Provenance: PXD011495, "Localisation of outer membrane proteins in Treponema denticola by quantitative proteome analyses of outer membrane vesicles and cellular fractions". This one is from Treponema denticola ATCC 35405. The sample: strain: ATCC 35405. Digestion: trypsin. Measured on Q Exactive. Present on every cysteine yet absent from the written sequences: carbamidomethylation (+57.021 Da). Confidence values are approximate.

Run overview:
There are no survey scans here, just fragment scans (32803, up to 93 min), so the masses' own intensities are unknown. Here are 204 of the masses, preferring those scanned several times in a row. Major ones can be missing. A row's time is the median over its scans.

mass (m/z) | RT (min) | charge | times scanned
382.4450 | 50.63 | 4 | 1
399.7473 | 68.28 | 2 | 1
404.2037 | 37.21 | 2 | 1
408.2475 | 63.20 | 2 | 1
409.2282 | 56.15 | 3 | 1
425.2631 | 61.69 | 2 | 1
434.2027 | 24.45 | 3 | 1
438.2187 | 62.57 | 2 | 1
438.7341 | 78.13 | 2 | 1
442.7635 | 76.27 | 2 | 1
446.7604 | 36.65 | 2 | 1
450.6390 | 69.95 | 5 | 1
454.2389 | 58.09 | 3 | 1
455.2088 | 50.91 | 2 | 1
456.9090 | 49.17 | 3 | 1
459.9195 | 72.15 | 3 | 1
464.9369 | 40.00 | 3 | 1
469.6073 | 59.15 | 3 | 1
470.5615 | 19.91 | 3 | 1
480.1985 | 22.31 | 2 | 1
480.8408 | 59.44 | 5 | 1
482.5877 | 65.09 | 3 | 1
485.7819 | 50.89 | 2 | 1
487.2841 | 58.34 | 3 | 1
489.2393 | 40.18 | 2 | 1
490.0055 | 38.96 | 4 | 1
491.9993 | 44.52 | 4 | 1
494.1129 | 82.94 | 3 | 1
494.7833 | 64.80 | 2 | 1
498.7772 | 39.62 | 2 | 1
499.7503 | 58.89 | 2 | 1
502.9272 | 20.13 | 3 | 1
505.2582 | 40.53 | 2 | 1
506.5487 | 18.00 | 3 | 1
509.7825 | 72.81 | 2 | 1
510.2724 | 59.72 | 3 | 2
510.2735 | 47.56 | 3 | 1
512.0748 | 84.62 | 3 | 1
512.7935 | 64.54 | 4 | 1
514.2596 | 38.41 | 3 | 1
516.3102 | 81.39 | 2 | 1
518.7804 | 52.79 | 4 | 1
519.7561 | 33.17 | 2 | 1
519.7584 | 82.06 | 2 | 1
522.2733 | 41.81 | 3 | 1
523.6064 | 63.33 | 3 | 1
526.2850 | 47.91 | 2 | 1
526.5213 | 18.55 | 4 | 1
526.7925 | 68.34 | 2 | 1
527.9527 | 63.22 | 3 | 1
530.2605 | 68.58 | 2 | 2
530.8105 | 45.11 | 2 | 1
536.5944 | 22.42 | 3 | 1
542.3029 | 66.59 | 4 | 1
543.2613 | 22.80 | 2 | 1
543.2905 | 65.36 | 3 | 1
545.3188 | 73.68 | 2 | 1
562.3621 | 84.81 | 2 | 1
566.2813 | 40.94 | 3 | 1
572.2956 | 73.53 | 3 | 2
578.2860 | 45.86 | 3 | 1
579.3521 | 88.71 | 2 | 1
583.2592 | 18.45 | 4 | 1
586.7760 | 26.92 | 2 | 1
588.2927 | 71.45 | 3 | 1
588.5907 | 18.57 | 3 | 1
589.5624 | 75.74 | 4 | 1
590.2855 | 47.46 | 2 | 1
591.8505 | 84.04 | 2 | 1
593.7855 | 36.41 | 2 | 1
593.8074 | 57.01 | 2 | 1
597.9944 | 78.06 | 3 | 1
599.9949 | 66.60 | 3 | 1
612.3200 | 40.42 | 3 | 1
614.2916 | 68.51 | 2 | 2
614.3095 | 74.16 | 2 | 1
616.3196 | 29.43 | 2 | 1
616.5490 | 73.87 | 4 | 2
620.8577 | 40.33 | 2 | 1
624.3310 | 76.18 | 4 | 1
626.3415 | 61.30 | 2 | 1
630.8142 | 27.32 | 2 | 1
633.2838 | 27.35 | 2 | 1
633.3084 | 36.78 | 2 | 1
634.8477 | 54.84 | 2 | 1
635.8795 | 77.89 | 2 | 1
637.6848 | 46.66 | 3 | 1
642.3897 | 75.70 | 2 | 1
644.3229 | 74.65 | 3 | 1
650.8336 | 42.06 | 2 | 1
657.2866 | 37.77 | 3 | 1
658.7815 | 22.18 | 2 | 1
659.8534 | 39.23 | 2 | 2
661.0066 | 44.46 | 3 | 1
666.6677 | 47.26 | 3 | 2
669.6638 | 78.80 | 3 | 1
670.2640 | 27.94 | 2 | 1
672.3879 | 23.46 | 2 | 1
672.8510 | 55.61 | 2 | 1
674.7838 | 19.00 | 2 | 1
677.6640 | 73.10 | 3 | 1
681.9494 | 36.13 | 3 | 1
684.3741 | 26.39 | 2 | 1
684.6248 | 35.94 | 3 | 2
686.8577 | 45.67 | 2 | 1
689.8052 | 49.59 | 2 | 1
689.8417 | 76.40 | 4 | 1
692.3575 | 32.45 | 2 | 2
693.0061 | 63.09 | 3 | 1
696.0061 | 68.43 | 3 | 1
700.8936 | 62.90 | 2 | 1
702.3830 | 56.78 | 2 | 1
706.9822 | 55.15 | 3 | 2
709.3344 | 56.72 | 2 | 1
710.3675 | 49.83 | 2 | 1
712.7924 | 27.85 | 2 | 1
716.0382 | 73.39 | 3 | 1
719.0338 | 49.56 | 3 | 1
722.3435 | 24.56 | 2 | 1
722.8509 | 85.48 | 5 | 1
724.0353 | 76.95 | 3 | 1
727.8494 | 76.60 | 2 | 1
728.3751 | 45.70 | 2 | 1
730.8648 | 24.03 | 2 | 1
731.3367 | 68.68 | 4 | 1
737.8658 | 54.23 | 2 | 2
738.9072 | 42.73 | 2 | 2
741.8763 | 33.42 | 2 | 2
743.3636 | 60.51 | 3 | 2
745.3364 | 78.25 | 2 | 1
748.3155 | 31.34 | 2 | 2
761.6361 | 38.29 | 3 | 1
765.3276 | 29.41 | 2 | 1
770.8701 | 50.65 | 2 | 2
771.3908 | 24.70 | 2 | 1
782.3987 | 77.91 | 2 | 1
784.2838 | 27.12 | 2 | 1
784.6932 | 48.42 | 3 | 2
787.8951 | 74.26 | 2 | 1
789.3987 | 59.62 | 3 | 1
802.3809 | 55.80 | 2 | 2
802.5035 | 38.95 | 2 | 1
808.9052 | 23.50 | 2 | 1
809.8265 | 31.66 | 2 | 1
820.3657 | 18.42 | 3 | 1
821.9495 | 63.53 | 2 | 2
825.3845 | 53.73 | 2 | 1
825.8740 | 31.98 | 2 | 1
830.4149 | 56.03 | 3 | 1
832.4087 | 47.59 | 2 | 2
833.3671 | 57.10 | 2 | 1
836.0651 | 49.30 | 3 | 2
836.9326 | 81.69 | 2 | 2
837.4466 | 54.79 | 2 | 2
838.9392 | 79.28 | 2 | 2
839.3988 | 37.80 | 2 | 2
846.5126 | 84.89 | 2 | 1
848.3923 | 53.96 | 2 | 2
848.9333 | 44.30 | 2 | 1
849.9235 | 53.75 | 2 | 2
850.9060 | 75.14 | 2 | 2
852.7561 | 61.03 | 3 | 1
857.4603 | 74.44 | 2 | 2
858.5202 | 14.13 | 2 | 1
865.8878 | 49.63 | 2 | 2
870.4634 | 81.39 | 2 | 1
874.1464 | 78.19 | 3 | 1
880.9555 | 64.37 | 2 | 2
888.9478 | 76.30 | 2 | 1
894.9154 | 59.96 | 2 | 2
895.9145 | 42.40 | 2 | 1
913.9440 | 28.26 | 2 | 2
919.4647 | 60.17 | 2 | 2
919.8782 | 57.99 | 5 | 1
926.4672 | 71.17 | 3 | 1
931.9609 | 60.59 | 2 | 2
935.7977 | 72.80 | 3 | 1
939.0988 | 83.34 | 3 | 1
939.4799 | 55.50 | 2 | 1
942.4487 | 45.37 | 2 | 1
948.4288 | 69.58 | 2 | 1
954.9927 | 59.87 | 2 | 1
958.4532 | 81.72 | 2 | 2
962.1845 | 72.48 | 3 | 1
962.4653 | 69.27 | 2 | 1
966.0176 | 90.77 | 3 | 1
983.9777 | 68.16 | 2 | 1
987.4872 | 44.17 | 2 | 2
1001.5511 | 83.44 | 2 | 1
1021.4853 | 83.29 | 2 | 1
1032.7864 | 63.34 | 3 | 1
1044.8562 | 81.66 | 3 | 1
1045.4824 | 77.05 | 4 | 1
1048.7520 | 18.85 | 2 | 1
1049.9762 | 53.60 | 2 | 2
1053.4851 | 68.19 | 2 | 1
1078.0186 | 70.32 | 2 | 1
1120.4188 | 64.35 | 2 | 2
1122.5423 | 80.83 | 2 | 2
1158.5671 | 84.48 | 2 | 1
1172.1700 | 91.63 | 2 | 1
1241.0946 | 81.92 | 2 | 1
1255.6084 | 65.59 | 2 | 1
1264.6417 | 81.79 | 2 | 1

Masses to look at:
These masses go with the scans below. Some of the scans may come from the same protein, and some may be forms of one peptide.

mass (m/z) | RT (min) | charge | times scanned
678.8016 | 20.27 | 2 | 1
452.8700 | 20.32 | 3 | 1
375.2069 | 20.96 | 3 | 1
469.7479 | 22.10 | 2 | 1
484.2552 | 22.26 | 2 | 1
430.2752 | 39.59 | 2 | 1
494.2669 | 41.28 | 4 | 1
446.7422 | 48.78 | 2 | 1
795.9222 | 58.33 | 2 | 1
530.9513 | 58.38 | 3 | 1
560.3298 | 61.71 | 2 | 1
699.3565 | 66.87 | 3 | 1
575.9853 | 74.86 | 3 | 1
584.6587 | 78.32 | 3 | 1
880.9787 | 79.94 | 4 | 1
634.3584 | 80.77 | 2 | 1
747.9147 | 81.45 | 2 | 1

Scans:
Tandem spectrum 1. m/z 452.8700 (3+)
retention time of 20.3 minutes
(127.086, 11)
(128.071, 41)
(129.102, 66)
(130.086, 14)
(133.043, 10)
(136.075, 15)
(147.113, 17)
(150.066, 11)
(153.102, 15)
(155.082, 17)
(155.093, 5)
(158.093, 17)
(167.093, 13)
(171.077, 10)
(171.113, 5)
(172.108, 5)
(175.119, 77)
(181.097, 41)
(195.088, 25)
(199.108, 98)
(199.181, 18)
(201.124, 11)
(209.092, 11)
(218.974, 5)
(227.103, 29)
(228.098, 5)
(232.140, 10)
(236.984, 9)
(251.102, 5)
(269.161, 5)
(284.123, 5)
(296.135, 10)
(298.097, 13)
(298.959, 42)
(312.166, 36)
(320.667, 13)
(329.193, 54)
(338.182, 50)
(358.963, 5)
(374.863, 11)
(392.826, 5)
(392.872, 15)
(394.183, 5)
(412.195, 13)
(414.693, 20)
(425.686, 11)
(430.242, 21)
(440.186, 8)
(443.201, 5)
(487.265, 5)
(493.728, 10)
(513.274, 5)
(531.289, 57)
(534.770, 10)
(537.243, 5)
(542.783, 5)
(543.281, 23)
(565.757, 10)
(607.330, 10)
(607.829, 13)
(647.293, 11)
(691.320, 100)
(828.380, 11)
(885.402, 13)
What it could be:
#1 [Delta:H(2)C(2)]-EAGSTGHCTTPGR [fairly high]
From: Large ribosomal subunit protein uL3 (rplC, Q73PN1)
Assignments: int(PG-CO) at 127.09, a1 at 128.07, imm. C(cam) at 133.04, int(PG) at 155.08, y1-NH3 at 158.09, int(GH-CO) at 167.09, y1 at 175.12, int(GH) at 195.09, a2 at 199.11, b2-H2O at 209.09, b2 at 227.10, y2 at 232.14, b3 at 284.12, int(TGH) at 296.14, int(HC) at 298.10, y3-NH3 at 312.17, y3 at 329.19, y7^2 at 414.69, y4 at 430.24, y8^2 at 443.20, y9^2 at 493.73, y5-H2O at 513.27, y5 at 531.29, y10^2 at 537.24, y11^2 at 565.76, y6 at 691.32, y7 at 828.38, y8 at 885.40

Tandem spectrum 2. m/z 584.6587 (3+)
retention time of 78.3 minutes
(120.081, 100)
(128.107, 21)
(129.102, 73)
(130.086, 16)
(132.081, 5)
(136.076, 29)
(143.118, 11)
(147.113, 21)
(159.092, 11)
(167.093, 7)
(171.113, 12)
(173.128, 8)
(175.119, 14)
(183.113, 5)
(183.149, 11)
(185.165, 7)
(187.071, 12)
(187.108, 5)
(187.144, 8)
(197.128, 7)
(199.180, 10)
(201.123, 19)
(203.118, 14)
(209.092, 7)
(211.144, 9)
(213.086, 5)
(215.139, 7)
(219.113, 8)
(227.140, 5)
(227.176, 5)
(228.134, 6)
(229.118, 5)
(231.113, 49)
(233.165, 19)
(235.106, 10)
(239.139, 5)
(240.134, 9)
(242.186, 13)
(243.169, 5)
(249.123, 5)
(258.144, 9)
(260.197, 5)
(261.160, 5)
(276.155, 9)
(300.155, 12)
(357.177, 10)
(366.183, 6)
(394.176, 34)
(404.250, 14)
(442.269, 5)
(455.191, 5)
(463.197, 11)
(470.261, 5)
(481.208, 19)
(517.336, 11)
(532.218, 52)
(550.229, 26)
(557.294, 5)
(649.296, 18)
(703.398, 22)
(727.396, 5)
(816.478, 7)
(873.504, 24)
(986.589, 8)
What it could be:
#1 [Delta:H(2)C(2)]-FGYSSVVLGLGELKEK [fairly high]
From: Large ribosomal subunit protein uL3 (rplC, Q73PN1)
Assignments: imm. F at 120.08, y1-H2O at 129.10, y1-NH3 at 130.09, imm. Y at 136.08, int(LG-CO) at 143.12, y1 at 147.11, int(LG) at 171.11, int(GE) at 187.07, int(SV) at 187.11, a2 at 203.12, int(GLG) at 228.13, b2 at 231.11, int(LK) at 242.19, y2-H2O at 258.14, y2 at 276.16, int(LGE) at 300.16, int(GLGE) at 357.18, a3 at 366.18, b3 at 394.18, y3 at 404.25, b4-H2O at 463.20, b4 at 481.21, y4 at 517.34, b5-H2O at 550.23, b6-H2O at 649.30, y6 at 703.40, y7 at 816.48, y8 at 873.50, y9 at 986.59

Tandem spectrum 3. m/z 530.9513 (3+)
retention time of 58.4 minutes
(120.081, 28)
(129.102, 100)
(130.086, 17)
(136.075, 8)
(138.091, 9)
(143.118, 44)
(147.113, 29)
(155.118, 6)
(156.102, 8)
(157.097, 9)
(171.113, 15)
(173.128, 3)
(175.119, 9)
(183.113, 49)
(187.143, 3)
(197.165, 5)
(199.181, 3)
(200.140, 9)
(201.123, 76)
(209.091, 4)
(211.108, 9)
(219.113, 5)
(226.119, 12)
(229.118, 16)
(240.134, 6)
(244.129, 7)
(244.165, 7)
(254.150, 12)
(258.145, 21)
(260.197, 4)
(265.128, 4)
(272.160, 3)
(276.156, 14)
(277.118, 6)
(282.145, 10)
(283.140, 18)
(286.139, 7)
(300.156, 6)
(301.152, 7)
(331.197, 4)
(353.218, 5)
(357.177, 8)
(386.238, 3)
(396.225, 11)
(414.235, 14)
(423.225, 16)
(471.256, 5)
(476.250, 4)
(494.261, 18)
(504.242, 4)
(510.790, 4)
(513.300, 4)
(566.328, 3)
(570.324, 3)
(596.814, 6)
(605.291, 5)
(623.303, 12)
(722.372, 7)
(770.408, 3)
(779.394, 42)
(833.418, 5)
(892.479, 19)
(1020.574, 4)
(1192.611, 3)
What it could be:
#1 EVAVGDKLGVEAFEK [high]
From: Large ribosomal subunit protein uL3 (rplC, Q73PN1)
Assignments: imm. F at 120.08, y1-H2O at 129.10, y1-NH3 at 130.09, int(VA-CO) at 143.12, y1 at 147.11, int(VG) at 157.10, int(VA) at 171.11, a2 at 201.12, b2-H2O at 211.11, int(AF) at 219.11, b2 at 229.12, int(DK) at 244.13, y2-H2O at 258.15, a3 at 272.16, y2 at 276.16, int(FE) at 277.12, b3-H2O at 282.15, int(GVE) at 286.14, b3 at 300.16, int(GDK) at 301.15, int(GVEA) at 357.18, int(GDKL) at 414.24, y3 at 423.23, y4-H2O at 476.25, y4 at 494.26, y9^2 at 510.79, y11^2 at 596.81, y5-H2O at 605.29, y5 at 623.30, y6 at 722.37, y7 at 779.39, y8 at 892.48, y9 at 1020.57, y11 at 1192.61

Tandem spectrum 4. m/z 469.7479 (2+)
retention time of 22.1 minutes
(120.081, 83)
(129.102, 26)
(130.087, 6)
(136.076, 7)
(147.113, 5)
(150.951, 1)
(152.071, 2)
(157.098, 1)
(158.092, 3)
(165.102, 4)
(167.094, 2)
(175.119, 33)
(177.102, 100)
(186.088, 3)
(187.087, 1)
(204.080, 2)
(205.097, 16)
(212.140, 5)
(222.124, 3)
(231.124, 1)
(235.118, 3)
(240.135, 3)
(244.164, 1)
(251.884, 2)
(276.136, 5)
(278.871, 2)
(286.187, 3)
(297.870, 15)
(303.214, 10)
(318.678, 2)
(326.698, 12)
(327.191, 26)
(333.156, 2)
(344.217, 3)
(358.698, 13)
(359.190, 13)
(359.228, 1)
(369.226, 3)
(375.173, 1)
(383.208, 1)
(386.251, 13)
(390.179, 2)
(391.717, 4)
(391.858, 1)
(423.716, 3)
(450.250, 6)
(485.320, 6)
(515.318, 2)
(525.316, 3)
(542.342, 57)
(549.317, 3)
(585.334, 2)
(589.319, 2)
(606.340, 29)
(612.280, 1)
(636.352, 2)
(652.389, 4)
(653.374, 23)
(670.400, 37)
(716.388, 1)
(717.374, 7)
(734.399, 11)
What it could be:
#1 GFQGVM[Oxidation]KR [high]
From: Large ribosomal subunit protein uL3 (rplC, Q73PN1)
Assignments: imm. F at 120.08, int(GV-CO) at 129.10, int(GV) at 157.10, y1-NH3 at 158.09, y1 at 175.12, a2 at 177.10, int(QG) at 186.09, b2-H2O at 187.09, b2 at 205.10, int(FQ) at 276.14, y2-NH3 at 286.19, y2 at 303.21, b3 at 333.16, y6-NH3^2 at 359.19, y3-CH4SO at 386.25, b4 at 390.18, y3 at 450.25, y4-CH4SO at 485.32, y5-CH4SO at 542.34, y4 at 549.32, y5-NH3 at 589.32, y5 at 606.34, y6-CH4SO at 670.40, y6-NH3 at 717.37, y6 at 734.40

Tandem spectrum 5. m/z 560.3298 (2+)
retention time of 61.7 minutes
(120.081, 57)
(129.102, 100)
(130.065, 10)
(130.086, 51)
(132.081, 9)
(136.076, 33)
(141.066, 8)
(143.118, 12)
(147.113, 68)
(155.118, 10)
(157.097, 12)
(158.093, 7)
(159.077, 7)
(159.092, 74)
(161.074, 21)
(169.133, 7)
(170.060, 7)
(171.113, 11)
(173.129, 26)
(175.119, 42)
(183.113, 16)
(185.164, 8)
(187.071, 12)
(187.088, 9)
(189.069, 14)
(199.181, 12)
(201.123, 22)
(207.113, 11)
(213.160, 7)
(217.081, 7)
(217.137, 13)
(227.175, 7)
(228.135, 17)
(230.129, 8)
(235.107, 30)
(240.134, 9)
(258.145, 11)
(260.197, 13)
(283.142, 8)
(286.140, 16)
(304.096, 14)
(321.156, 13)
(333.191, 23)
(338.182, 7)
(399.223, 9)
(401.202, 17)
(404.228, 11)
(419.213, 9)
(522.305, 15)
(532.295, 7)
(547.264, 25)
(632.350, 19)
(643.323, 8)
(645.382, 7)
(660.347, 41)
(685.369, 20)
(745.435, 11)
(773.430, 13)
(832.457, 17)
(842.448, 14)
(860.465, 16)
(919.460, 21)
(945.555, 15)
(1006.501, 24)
What it could be:
#1 REFNLLSLK [fairly high]
From: Iron-sulfur cluster-binding protein (TDE_0727, Q73PR9)
Assignments: imm. F at 120.08, y1-H2O at 129.10, y1-NH3 at 130.09, y1 at 147.11, y2 at 260.20, b4 at 547.26, a5 at 632.35, b5-NH3 at 643.32, b5 at 660.35, a6 at 745.44, b6 at 773.43, b7-H2O at 842.45, b7 at 860.47

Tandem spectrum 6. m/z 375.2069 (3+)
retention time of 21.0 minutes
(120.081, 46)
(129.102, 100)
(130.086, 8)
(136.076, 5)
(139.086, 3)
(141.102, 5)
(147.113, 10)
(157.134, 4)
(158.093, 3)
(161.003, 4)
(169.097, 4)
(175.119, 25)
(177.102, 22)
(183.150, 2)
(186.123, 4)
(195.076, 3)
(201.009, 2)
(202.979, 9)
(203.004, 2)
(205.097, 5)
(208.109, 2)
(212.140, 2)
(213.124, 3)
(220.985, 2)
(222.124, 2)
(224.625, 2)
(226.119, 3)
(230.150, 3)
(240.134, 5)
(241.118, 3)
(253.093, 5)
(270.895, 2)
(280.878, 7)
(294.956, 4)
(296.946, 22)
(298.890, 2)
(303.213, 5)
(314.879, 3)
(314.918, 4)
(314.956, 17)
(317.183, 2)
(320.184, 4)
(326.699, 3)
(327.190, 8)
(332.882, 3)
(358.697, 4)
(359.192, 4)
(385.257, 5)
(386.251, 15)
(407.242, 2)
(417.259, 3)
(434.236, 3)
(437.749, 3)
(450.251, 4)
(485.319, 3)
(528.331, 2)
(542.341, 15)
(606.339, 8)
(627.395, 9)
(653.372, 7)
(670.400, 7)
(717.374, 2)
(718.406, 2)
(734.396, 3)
Relative to scan 4, the neutral mass is about 185.12 Da heavier. The peaks in common include that scan's y1, y2, y3, y5 and y6.
What it could be:
#1 GKGFQGVM[Oxidation]KR [high]
From: Large ribosomal subunit protein uL3 (rplC, Q73PN1)
Assignments: imm. F at 120.08, y1-NH3 at 158.09, b2-NH3 at 169.10, y1 at 175.12, b2 at 186.12, b3-NH3 at 226.12, y2 at 303.21, y6-NH3^2 at 359.19, y3-CH4SO at 386.25, y3 at 450.25, y4-CH4SO at 485.32, y5-CH4SO at 542.34, y5 at 606.34, y6-CH4SO at 670.40, y6-NH3 at 717.37, y6 at 734.40

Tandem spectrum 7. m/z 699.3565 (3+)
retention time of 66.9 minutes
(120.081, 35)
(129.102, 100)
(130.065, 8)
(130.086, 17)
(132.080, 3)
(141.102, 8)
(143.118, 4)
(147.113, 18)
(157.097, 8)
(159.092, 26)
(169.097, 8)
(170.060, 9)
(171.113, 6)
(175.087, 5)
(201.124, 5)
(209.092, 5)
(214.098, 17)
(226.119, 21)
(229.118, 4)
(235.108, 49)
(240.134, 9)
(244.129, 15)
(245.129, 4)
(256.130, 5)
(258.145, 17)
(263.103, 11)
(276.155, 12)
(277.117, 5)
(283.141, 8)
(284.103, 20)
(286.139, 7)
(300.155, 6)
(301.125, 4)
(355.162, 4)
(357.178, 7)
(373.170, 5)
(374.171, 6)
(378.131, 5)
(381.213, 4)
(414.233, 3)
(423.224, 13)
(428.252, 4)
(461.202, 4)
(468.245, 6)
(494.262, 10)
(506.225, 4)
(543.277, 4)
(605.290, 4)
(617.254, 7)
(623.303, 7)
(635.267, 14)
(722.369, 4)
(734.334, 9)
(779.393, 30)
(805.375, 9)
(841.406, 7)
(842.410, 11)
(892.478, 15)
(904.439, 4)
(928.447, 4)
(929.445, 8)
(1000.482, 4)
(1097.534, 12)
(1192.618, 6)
Relative to scan 3, this peptide measures about 505.22 Da heavier. Recurring here: scan 3's y2, y3, y4, y5, y6, y7, y8 and y11. Moved by the same mass: that scan's b2 to 734.33 (b6 here), b3 to 805.38 (b7 here).
What it could be:
#1 DFDKEVAVGDKLGVEAFEK [high]
From: Large ribosomal subunit protein uL3 (rplC, Q73PN1)
Assignments: imm. F at 120.08, y1-H2O at 129.10, y1-NH3 at 130.09, int(VA-CO) at 143.12, y1 at 147.11, int(VG) at 157.10, int(VA) at 171.11, int(EV-CO) at 201.12, int(EV) at 229.12, a2 at 235.11, int(DK) at 244.13, y2-H2O at 258.15, b2 at 263.10, y2 at 276.16, int(FE) at 277.12, int(GVE) at 286.14, int(EVA) at 300.16, int(DKE-H2O) at 355.16, int(GVEA) at 357.18, int(DKE) at 373.17, b3 at 378.13, int(GDKL) at 414.23, y3 at 423.22, int(KEVA) at 428.25, y4 at 494.26, b4 at 506.23, y5-H2O at 605.29, b5-H2O at 617.25, y5 at 623.30, b5 at 635.27, y6 at 722.37, b6 at 734.33, y7 at 779.39, b7 at 805.38, y8 at 892.48, b8 at 904.44, y11 at 1192.62
Probably mixed in: WNPASPFESYAK (2+), giving y3 at 381.21, y4 at 468.25, y7 at 841.41, y8 at 928.45

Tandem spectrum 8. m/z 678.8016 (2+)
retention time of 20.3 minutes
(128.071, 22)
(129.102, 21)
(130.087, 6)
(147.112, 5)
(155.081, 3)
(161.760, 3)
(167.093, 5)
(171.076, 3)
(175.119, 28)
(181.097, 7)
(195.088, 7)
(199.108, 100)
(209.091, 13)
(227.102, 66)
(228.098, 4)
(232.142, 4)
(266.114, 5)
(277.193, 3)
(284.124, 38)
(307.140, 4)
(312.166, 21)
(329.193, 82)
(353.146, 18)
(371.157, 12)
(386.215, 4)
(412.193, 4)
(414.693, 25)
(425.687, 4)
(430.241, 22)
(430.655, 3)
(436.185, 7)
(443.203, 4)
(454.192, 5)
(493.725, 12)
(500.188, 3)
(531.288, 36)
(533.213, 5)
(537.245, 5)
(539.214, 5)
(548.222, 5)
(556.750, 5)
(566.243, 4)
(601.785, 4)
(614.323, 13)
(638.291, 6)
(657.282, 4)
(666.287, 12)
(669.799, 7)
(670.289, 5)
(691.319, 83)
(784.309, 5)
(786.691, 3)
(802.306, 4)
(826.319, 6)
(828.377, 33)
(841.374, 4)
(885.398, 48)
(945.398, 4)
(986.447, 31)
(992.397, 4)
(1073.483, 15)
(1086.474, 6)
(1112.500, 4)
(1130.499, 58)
The same neutral mass as scan 1, in a different charge state and at about the same time. Recurring here: scan 1's y5, y6, y7, y7^2, y8, y8^2, y9^2 and y10^2.
What it could be:
#1 [Delta:H(2)C(2)]-EAGSTGHCTTPGR [fairly high]
From: Large ribosomal subunit protein uL3 (rplC, Q73PN1)
Assignments: a1 at 128.07, int(PG) at 155.08, int(GH-CO) at 167.09, y1 at 175.12, int(GH) at 195.09, a2 at 199.11, b2-H2O at 209.09, b2 at 227.10, y2 at 232.14, b3-H2O at 266.11, b3 at 284.12, y3-NH3 at 312.17, y3 at 329.19, b4-H2O at 353.15, b4 at 371.16, y7^2 at 414.69, y4 at 430.24, y8^2 at 443.20, b5-H2O at 454.19, y9^2 at 493.73, y5 at 531.29, y10^2 at 537.25, y11-H2O^2 at 556.75, a7 at 638.29, b7 at 666.29, p-H2O^2 at 669.80, p-NH3^2 at 670.29, y6 at 691.32, b8 at 826.32, y7 at 828.38, y8 at 885.40, y9 at 986.45, y10 at 1073.48, y11-H2O at 1112.50, y11 at 1130.50

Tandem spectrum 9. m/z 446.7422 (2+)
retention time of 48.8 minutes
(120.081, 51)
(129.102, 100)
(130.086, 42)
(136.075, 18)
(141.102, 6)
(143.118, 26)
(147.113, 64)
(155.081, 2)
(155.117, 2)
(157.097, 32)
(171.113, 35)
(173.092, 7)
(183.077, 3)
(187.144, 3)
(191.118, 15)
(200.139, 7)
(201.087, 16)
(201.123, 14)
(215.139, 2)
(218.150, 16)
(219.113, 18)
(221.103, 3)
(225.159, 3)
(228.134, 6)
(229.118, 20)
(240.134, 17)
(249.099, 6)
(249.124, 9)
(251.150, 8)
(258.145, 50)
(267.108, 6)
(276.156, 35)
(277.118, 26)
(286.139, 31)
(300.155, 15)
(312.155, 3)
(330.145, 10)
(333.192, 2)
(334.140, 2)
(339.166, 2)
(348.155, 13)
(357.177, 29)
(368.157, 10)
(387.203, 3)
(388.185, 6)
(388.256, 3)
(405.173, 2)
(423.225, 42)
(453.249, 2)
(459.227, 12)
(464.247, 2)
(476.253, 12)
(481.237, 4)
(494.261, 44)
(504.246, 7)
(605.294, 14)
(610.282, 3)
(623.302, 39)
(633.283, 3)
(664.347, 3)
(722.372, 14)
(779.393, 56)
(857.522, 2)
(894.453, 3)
Against scan 3, the neutral mass is about 698.36 Da lighter. Shared peaks include scan 3's y1, y2, y3, y4, y5, y6 and y7.
What it could be:
#1 LGVEAFEK [high]
From: Large ribosomal subunit protein uL3 (rplC, Q73PN1)
Assignments: imm. F at 120.08, y1-H2O at 129.10, y1-NH3 at 130.09, a2 at 143.12, y1 at 147.11, int(GV) at 157.10, b2 at 171.11, int(EA-CO) at 173.09, int(EA-H2O) at 183.08, int(AF-CO) at 191.12, int(EA) at 201.09, int(VE-CO) at 201.12, int(AF) at 219.11, int(VE) at 229.12, int(FE-CO) at 249.12, y2-H2O at 258.15, y2 at 276.16, int(FE) at 277.12, int(GVE) at 286.14, int(VEA) at 300.16, y5^2 at 312.16, int(EAF-H2O) at 330.15, int(EAF) at 348.16, int(GVEA) at 357.18, y3 at 423.23, y4-H2O at 476.25, y4 at 494.26, y5-H2O at 605.29, y5 at 623.30, y6 at 722.37, y7 at 779.39

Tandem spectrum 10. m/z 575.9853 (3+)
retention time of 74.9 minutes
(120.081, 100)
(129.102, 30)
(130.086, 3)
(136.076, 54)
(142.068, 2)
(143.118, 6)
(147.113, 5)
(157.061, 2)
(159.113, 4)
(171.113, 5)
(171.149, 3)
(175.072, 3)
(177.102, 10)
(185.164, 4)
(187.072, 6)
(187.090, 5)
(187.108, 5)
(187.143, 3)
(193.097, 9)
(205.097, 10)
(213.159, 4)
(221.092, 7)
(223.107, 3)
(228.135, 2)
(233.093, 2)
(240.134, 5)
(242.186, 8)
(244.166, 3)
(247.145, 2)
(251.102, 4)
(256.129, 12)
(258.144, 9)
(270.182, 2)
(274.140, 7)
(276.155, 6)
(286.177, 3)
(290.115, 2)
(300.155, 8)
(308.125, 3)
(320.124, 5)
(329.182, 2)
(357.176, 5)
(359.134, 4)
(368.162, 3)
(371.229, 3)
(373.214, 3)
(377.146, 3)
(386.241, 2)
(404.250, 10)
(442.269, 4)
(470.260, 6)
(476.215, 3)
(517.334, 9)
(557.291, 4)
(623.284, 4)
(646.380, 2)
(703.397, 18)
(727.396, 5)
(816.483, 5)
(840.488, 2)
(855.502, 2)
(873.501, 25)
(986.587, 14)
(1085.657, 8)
Compared with scan 2, this peptide measures about 26.02 Da lighter. Shared peaks include that scan's y1, y2, y3, y4, y6, y7, y8 and y9. Moved by the same mass: scan 2's b2 to 205.10, b3 to 368.16.
What it could be:
#1 FGYSSVVLGLGELKEK [high]
From: Large ribosomal subunit protein uL3 (rplC, Q73PN1)
Assignments: imm. F at 120.08, y1-H2O at 129.10, y1-NH3 at 130.09, imm. Y at 136.08, int(LG-CO) at 143.12, y1 at 147.11, int(SS-H2O) at 157.06, int(SV-CO) at 159.11, int(LG) at 171.11, int(SS) at 175.07, a2 at 177.10, int(VL-CO) at 185.16, int(GE) at 187.07, int(SV) at 187.11, int(GY-CO) at 193.10, b2 at 205.10, int(VL) at 213.16, int(GY) at 221.09, int(YS-CO) at 223.11, int(GLG) at 228.14, int(YS-H2O) at 233.09, int(LK) at 242.19, int(YS) at 251.10, int(SSV-H2O) at 256.13, y2-H2O at 258.14, int(VLG) at 270.18, int(SSV) at 274.14, y2 at 276.16, int(SVV) at 286.18, int(GYS-H2O) at 290.12, int(LGE) at 300.16, int(GYS) at 308.13, int(GLGE) at 357.18, b3 at 368.16, int(ELK) at 371.23, y3-H2O at 386.24, y3 at 404.25, y4 at 517.33, b6-H2O at 623.28, y5 at 646.38, y6 at 703.40, y7 at 816.48, y8 at 873.50, y9 at 986.59, y10 at 1085.66

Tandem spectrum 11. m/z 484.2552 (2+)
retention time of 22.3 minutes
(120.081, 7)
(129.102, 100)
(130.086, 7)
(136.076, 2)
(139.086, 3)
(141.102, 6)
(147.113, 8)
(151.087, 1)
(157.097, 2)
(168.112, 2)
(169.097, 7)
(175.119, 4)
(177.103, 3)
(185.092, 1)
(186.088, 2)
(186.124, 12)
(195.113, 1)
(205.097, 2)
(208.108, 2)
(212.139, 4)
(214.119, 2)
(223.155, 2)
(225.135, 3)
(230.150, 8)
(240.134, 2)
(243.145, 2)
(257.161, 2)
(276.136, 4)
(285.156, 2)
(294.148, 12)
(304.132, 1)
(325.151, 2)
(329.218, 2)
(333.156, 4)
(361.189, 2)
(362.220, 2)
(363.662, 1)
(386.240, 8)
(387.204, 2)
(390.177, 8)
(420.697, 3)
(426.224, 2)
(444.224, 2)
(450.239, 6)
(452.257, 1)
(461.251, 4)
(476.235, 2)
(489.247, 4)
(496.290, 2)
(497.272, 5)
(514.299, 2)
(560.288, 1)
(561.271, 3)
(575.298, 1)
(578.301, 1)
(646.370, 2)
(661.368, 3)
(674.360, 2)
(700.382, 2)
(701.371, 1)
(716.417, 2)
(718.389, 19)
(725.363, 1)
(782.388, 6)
Against scan 6, this peptide measures about 156.10 Da lighter. Shared peaks include that scan's b2. Shifted by that mass: scan 6's y2 to 147.11 (y1 here), y3 to 294.15 (y2 here), y5 to 450.24 (y4 here), y6 to 578.30 (y5 here).
What it could be:
#1 GKGFQGVM[Oxidation]K [high]
From: Large ribosomal subunit protein uL3 (rplC, Q73PN1)
Assignments: imm. F at 120.08, y1-H2O at 129.10, y1-NH3 at 130.09, y1 at 147.11, b2-H2O at 168.11, b2-NH3 at 169.10, b2 at 186.12, b3-H2O at 225.14, y2-CH4SO at 230.15, b3 at 243.15, y2-H2O at 276.14, int(QGV) at 285.16, y2 at 294.15, int(GVM[Oxidation]) at 304.13, y3-CH4SO at 329.22, int(GFQ) at 333.16, y4-CH4SO at 386.24, int(GFQG) at 390.18, y4 at 450.24, p-CH4SO^2 at 452.26, int(KGFQ) at 461.25, y5-CH4SO at 514.30, y5-NH3 at 561.27, b6 at 575.30, y5 at 578.30, a7 at 646.37, y6-CH4SO at 661.37, b7 at 674.36, y7-CH4SO at 718.39, y6 at 725.36, y7 at 782.39

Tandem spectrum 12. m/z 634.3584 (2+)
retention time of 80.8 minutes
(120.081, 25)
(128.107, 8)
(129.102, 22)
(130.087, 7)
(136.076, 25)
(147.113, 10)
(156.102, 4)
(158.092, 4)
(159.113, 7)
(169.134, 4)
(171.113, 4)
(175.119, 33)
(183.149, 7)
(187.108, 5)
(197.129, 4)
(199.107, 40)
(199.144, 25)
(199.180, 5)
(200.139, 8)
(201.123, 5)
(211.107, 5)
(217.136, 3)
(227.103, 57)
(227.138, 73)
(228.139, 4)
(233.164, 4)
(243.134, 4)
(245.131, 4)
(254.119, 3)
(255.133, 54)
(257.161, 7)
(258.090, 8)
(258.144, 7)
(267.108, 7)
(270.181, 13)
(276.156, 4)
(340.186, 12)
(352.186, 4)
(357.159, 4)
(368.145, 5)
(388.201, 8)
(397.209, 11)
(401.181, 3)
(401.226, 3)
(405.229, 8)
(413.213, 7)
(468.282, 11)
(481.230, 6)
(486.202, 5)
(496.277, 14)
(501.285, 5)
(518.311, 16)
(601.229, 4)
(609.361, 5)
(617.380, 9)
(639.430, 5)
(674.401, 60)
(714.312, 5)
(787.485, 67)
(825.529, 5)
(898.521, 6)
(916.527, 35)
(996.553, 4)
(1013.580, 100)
What it could be:
#1 [Delta:H(2)C(2)]-IDPELGVIMVR [fairly high]
From: Large ribosomal subunit protein uL3 (rplC, Q73PN1)
Assignments: y1-NH3 at 158.09, int(LG) at 171.11, y1 at 175.12, int(PE-CO) at 199.11, int(IM-CO) at 217.14, int(PE) at 227.10, a2 at 227.14, int(EL) at 243.13, int(IM) at 245.13, b2 at 255.13, y2-NH3 at 257.16, int(LGV) at 270.18, int(PEL) at 340.19, b3 at 352.19, y3-NH3 at 388.20, int(PELG) at 397.21, y3 at 405.23, b4 at 481.23, int(PELGV) at 496.28, y4-NH3 at 501.29, y4 at 518.31, int(PELGVI) at 609.36, y5 at 617.38, y6 at 674.40, y7 at 787.49, y8-H2O at 898.52, y8 at 916.53, y9-NH3 at 996.55, y9 at 1013.58

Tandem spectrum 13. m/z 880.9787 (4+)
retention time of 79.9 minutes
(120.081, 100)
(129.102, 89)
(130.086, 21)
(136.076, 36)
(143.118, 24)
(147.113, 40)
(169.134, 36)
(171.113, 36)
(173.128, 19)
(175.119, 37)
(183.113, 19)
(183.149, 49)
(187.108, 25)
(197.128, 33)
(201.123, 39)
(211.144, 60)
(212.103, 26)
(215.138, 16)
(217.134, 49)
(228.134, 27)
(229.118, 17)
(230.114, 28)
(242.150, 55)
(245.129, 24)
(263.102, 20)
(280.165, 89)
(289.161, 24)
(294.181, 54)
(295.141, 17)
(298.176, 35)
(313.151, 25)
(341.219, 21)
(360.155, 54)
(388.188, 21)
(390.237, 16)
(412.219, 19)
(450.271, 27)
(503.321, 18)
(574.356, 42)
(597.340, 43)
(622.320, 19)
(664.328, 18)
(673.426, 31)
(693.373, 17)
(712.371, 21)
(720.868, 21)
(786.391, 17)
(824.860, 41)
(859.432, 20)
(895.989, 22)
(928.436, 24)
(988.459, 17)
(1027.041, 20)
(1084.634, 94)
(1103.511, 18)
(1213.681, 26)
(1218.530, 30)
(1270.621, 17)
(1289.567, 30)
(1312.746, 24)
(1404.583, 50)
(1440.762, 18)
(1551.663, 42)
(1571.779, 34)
What it could be:
#1 IGMTQIFNEVGHLMPVTVIQVEPNTVVALKDK [fairly high]
From: Large ribosomal subunit protein uL3 (rplC, Q73PN1)
Assignments: imm. F at 120.08, y1-H2O at 129.10, y1-NH3 at 130.09, a2 at 143.12, y1 at 147.11, b2 at 171.11, y3-NH3^2 at 187.11, int(PVT-H2O) at 280.17, int(PNT-H2O) at 295.14, int(PVT) at 298.18, int(PNT) at 313.15, int(VIQ) at 341.22, y3 at 390.24, int(PNTV) at 412.22, y4 at 503.32, y5 at 574.36, b12^2 at 664.33, y6 at 673.43, b13^2 at 720.87, b14^2 at 786.39, y10 at 1084.63, y11 at 1213.68, y12 at 1312.75, b14 at 1571.78

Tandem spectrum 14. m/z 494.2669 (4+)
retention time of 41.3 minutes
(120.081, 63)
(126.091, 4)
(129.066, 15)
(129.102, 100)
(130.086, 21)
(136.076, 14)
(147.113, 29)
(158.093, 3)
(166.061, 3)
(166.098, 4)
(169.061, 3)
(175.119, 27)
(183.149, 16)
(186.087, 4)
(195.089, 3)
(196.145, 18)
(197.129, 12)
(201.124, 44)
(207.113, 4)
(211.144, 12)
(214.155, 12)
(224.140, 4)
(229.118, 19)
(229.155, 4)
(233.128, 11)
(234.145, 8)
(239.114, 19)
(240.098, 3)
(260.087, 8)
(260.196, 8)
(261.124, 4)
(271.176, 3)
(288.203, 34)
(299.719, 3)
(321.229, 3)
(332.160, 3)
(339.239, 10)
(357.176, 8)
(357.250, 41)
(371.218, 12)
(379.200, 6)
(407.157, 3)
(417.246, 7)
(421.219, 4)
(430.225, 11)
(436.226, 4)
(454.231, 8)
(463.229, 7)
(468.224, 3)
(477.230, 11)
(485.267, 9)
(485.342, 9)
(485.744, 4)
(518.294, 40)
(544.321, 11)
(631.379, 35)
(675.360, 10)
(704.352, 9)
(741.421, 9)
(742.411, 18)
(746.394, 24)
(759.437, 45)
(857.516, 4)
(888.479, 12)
What it could be:
#1 HTSKPYAGQFSGDIKPLK [fairly high]
From: Large ribosomal subunit protein uL3 (rplC, Q73PN1)
Assignments: imm. F at 120.08, y1-H2O at 129.10, y1-NH3 at 130.09, imm. Y at 136.08, y1 at 147.11, b2 at 239.11, int(SGD) at 260.09, y2 at 260.20, y5^2 at 299.72, int(PYA) at 332.16, y3-H2O at 339.24, y3 at 357.25, int(FSGD) at 407.16, b4-H2O at 436.23, b9-NH3^2 at 477.23, y4 at 485.34, b9^2 at 485.74, y8 at 857.52

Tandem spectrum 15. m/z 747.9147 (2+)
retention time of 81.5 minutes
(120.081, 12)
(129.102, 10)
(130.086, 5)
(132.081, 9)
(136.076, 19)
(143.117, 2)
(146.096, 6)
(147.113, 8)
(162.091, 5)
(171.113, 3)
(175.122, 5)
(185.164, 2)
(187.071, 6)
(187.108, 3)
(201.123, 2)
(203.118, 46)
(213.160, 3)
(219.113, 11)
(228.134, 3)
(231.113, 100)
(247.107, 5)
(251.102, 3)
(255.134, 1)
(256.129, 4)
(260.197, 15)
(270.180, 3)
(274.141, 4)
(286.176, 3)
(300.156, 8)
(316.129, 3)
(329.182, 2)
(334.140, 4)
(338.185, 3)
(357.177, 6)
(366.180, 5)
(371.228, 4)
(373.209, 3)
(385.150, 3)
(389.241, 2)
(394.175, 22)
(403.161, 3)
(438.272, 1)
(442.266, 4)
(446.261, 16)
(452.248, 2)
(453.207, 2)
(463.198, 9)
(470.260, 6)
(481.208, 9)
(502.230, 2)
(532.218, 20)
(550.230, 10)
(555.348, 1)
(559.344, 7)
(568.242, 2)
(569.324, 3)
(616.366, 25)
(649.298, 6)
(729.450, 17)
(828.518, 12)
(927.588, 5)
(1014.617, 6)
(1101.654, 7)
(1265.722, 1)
Relative to scan 2, this peptide measures about 257.14 Da lighter. Shared peaks include scan 2's b2, b3, b4 and y1. Moved by the same mass: that scan's y4 to 260.20 (y2 here), y6 to 446.26 (y4 here), y7 to 559.34 (y5 here), y8 to 616.37 (y6 here), y9 to 729.45 (y7 here).
What it could be:
#1 [Delta:H(2)C(2)]-FGYSSVVLGLGELK [fairly high]
From: Large ribosomal subunit protein uL3 (rplC, Q73PN1)
Assignments: imm. F at 120.08, y1-H2O at 129.10, y1-NH3 at 130.09, imm. Y at 136.08, int(LG-CO) at 143.12, a1 at 146.10, y1 at 147.11, int(LG) at 171.11, int(VL-CO) at 185.16, int(GE) at 187.07, int(SV) at 187.11, a2 at 203.12, int(VL) at 213.16, int(GLG) at 228.13, b2 at 231.11, int(YS) at 251.10, int(SSV-H2O) at 256.13, y2 at 260.20, int(VLG) at 270.18, int(SSV) at 274.14, int(SVV) at 286.18, int(LGE) at 300.16, int(GLGE) at 357.18, a3 at 366.18, y3-H2O at 371.23, int(SSVV) at 373.21, y3 at 389.24, b3 at 394.18, y4 at 446.26, b4-H2O at 463.20, b4 at 481.21, b5-H2O at 550.23, y5 at 559.34, b5 at 568.24, y6 at 616.37, b6-H2O at 649.30, y7 at 729.45, y8 at 828.52, y9 at 927.59, y10 at 1014.62, y11 at 1101.65

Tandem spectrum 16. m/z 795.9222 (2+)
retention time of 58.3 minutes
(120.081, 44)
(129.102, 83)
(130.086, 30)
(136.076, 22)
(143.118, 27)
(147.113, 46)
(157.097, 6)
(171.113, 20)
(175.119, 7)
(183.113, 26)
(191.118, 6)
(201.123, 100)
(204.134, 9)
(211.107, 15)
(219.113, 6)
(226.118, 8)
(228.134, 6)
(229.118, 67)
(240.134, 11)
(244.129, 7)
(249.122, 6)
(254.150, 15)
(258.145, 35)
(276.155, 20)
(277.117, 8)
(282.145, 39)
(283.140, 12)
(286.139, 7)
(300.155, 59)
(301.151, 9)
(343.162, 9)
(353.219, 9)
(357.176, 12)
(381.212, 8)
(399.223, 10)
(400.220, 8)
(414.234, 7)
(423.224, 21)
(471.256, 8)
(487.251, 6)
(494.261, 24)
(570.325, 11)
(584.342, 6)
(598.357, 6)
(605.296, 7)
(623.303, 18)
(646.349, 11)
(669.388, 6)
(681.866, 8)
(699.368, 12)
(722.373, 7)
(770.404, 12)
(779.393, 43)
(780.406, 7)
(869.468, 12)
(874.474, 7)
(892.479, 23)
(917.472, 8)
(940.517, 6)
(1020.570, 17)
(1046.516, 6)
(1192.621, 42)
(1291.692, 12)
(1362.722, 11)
Same neutral mass as scan 3, at another charge and at about the same time. Recurring here: that scan's y3, y4, y5, y6, y7, y8, y9 and y11.
What it could be:
#1 EVAVGDKLGVEAFEK [high]
From: Large ribosomal subunit protein uL3 (rplC, Q73PN1)
Assignments: imm. F at 120.08, y1-H2O at 129.10, y1-NH3 at 130.09, int(VA-CO) at 143.12, y1 at 147.11, int(VG) at 157.10, int(VA) at 171.11, int(AF-CO) at 191.12, a2 at 201.12, b2-H2O at 211.11, int(AF) at 219.11, int(AVG) at 228.13, b2 at 229.12, int(DK) at 244.13, int(FE-CO) at 249.12, y2-H2O at 258.15, y2 at 276.16, int(FE) at 277.12, b3-H2O at 282.15, int(GVE) at 286.14, b3 at 300.16, int(GDK) at 301.15, int(AVGD) at 343.16, int(GVEA) at 357.18, b4-H2O at 381.21, b4 at 399.22, int(VGDK) at 400.22, int(GDKL) at 414.23, y3 at 423.22, y4 at 494.26, y5-H2O at 605.30, y5 at 623.30, y12^2 at 646.35, y13^2 at 681.87, b7 at 699.37, y6 at 722.37, y7 at 779.39, b9 at 869.47, y8-H2O at 874.47, y8 at 892.48, y9 at 1020.57, y11 at 1192.62, y12 at 1291.69, y13 at 1362.72

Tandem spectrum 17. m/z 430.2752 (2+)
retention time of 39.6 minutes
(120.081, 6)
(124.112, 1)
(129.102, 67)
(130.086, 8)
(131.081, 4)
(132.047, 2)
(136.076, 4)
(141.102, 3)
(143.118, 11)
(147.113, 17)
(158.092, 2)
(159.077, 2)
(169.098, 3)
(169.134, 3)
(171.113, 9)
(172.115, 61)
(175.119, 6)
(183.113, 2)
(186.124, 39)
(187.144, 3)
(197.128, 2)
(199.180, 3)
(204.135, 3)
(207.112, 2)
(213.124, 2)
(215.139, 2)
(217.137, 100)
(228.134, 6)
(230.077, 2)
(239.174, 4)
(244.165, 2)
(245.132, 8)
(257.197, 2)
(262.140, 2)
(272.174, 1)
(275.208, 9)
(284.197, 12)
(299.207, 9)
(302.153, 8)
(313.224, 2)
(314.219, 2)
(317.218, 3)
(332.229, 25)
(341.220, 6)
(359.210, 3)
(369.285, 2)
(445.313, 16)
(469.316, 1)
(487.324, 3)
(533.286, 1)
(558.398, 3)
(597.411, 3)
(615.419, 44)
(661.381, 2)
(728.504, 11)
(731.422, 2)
What it could be:
#1 MIGLIGKK [high]
From: Large ribosomal subunit protein uL3 (rplC, Q73PN1)
Assignments: y1-H2O at 129.10, y1-NH3 at 130.09, int(IG-CO) at 143.12, y1 at 147.11, int(IG) at 171.11, int(GK) at 186.12, a2 at 217.14, b2 at 245.13, y2-H2O at 257.20, y2 at 275.21, int(IGL) at 284.20, int(IGK) at 299.21, b3 at 302.15, y3-H2O at 314.22, y3 at 332.23, int(GLIG) at 341.22, y4 at 445.31, y5 at 558.40, y6 at 615.42, y7 at 728.50

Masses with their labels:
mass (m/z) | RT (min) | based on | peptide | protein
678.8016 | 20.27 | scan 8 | [Delta:H(2)C(2)]-EAGSTGHCTTPGR | rplC
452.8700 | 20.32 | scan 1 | [Delta:H(2)C(2)]-EAGSTGHCTTPGR | rplC
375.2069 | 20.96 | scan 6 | GKGFQGVM[Oxidation]KR | rplC
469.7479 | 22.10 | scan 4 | GFQGVM[Oxidation]KR | rplC
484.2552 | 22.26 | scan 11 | GKGFQGVM[Oxidation]K | rplC
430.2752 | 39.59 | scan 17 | MIGLIGKK | rplC
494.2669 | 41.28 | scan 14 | HTSKPYAGQFSGDIKPLK | rplC
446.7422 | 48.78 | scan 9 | LGVEAFEK | rplC
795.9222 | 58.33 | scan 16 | EVAVGDKLGVEAFEK | rplC
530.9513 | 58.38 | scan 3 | EVAVGDKLGVEAFEK | rplC
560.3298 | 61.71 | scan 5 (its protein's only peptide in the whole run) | REFNLLSLK | Iron-sulfur cluster-binding protein (Q73PR9) (rests on one peptide)
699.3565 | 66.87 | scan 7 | DFDKEVAVGDKLGVEAFEK | rplC
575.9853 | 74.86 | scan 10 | FGYSSVVLGLGELKEK | rplC
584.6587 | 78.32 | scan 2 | [Delta:H(2)C(2)]-FGYSSVVLGLGELKEK | rplC
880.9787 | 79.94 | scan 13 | IGMTQIFNEVGHLMPVTVIQVEPNTVVALKDK | rplC
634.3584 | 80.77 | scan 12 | [Delta:H(2)C(2)]-IDPELGVIMVR | rplC
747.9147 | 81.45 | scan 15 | [Delta:H(2)C(2)]-FGYSSVVLGLGELK | rplC

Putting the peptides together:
- Scans 1, 2, 3, 4, 6, 7, 8, 9, 10, 11, 12, 13, 14, 15, 16 and 17: 13 peptides of Large ribosomal subunit protein uL3 (rplC, Q73PN1). These scans cover residues 1-40, 43-76, 83-101, 113-122, 139-151 and 177-187 of its 208 residues.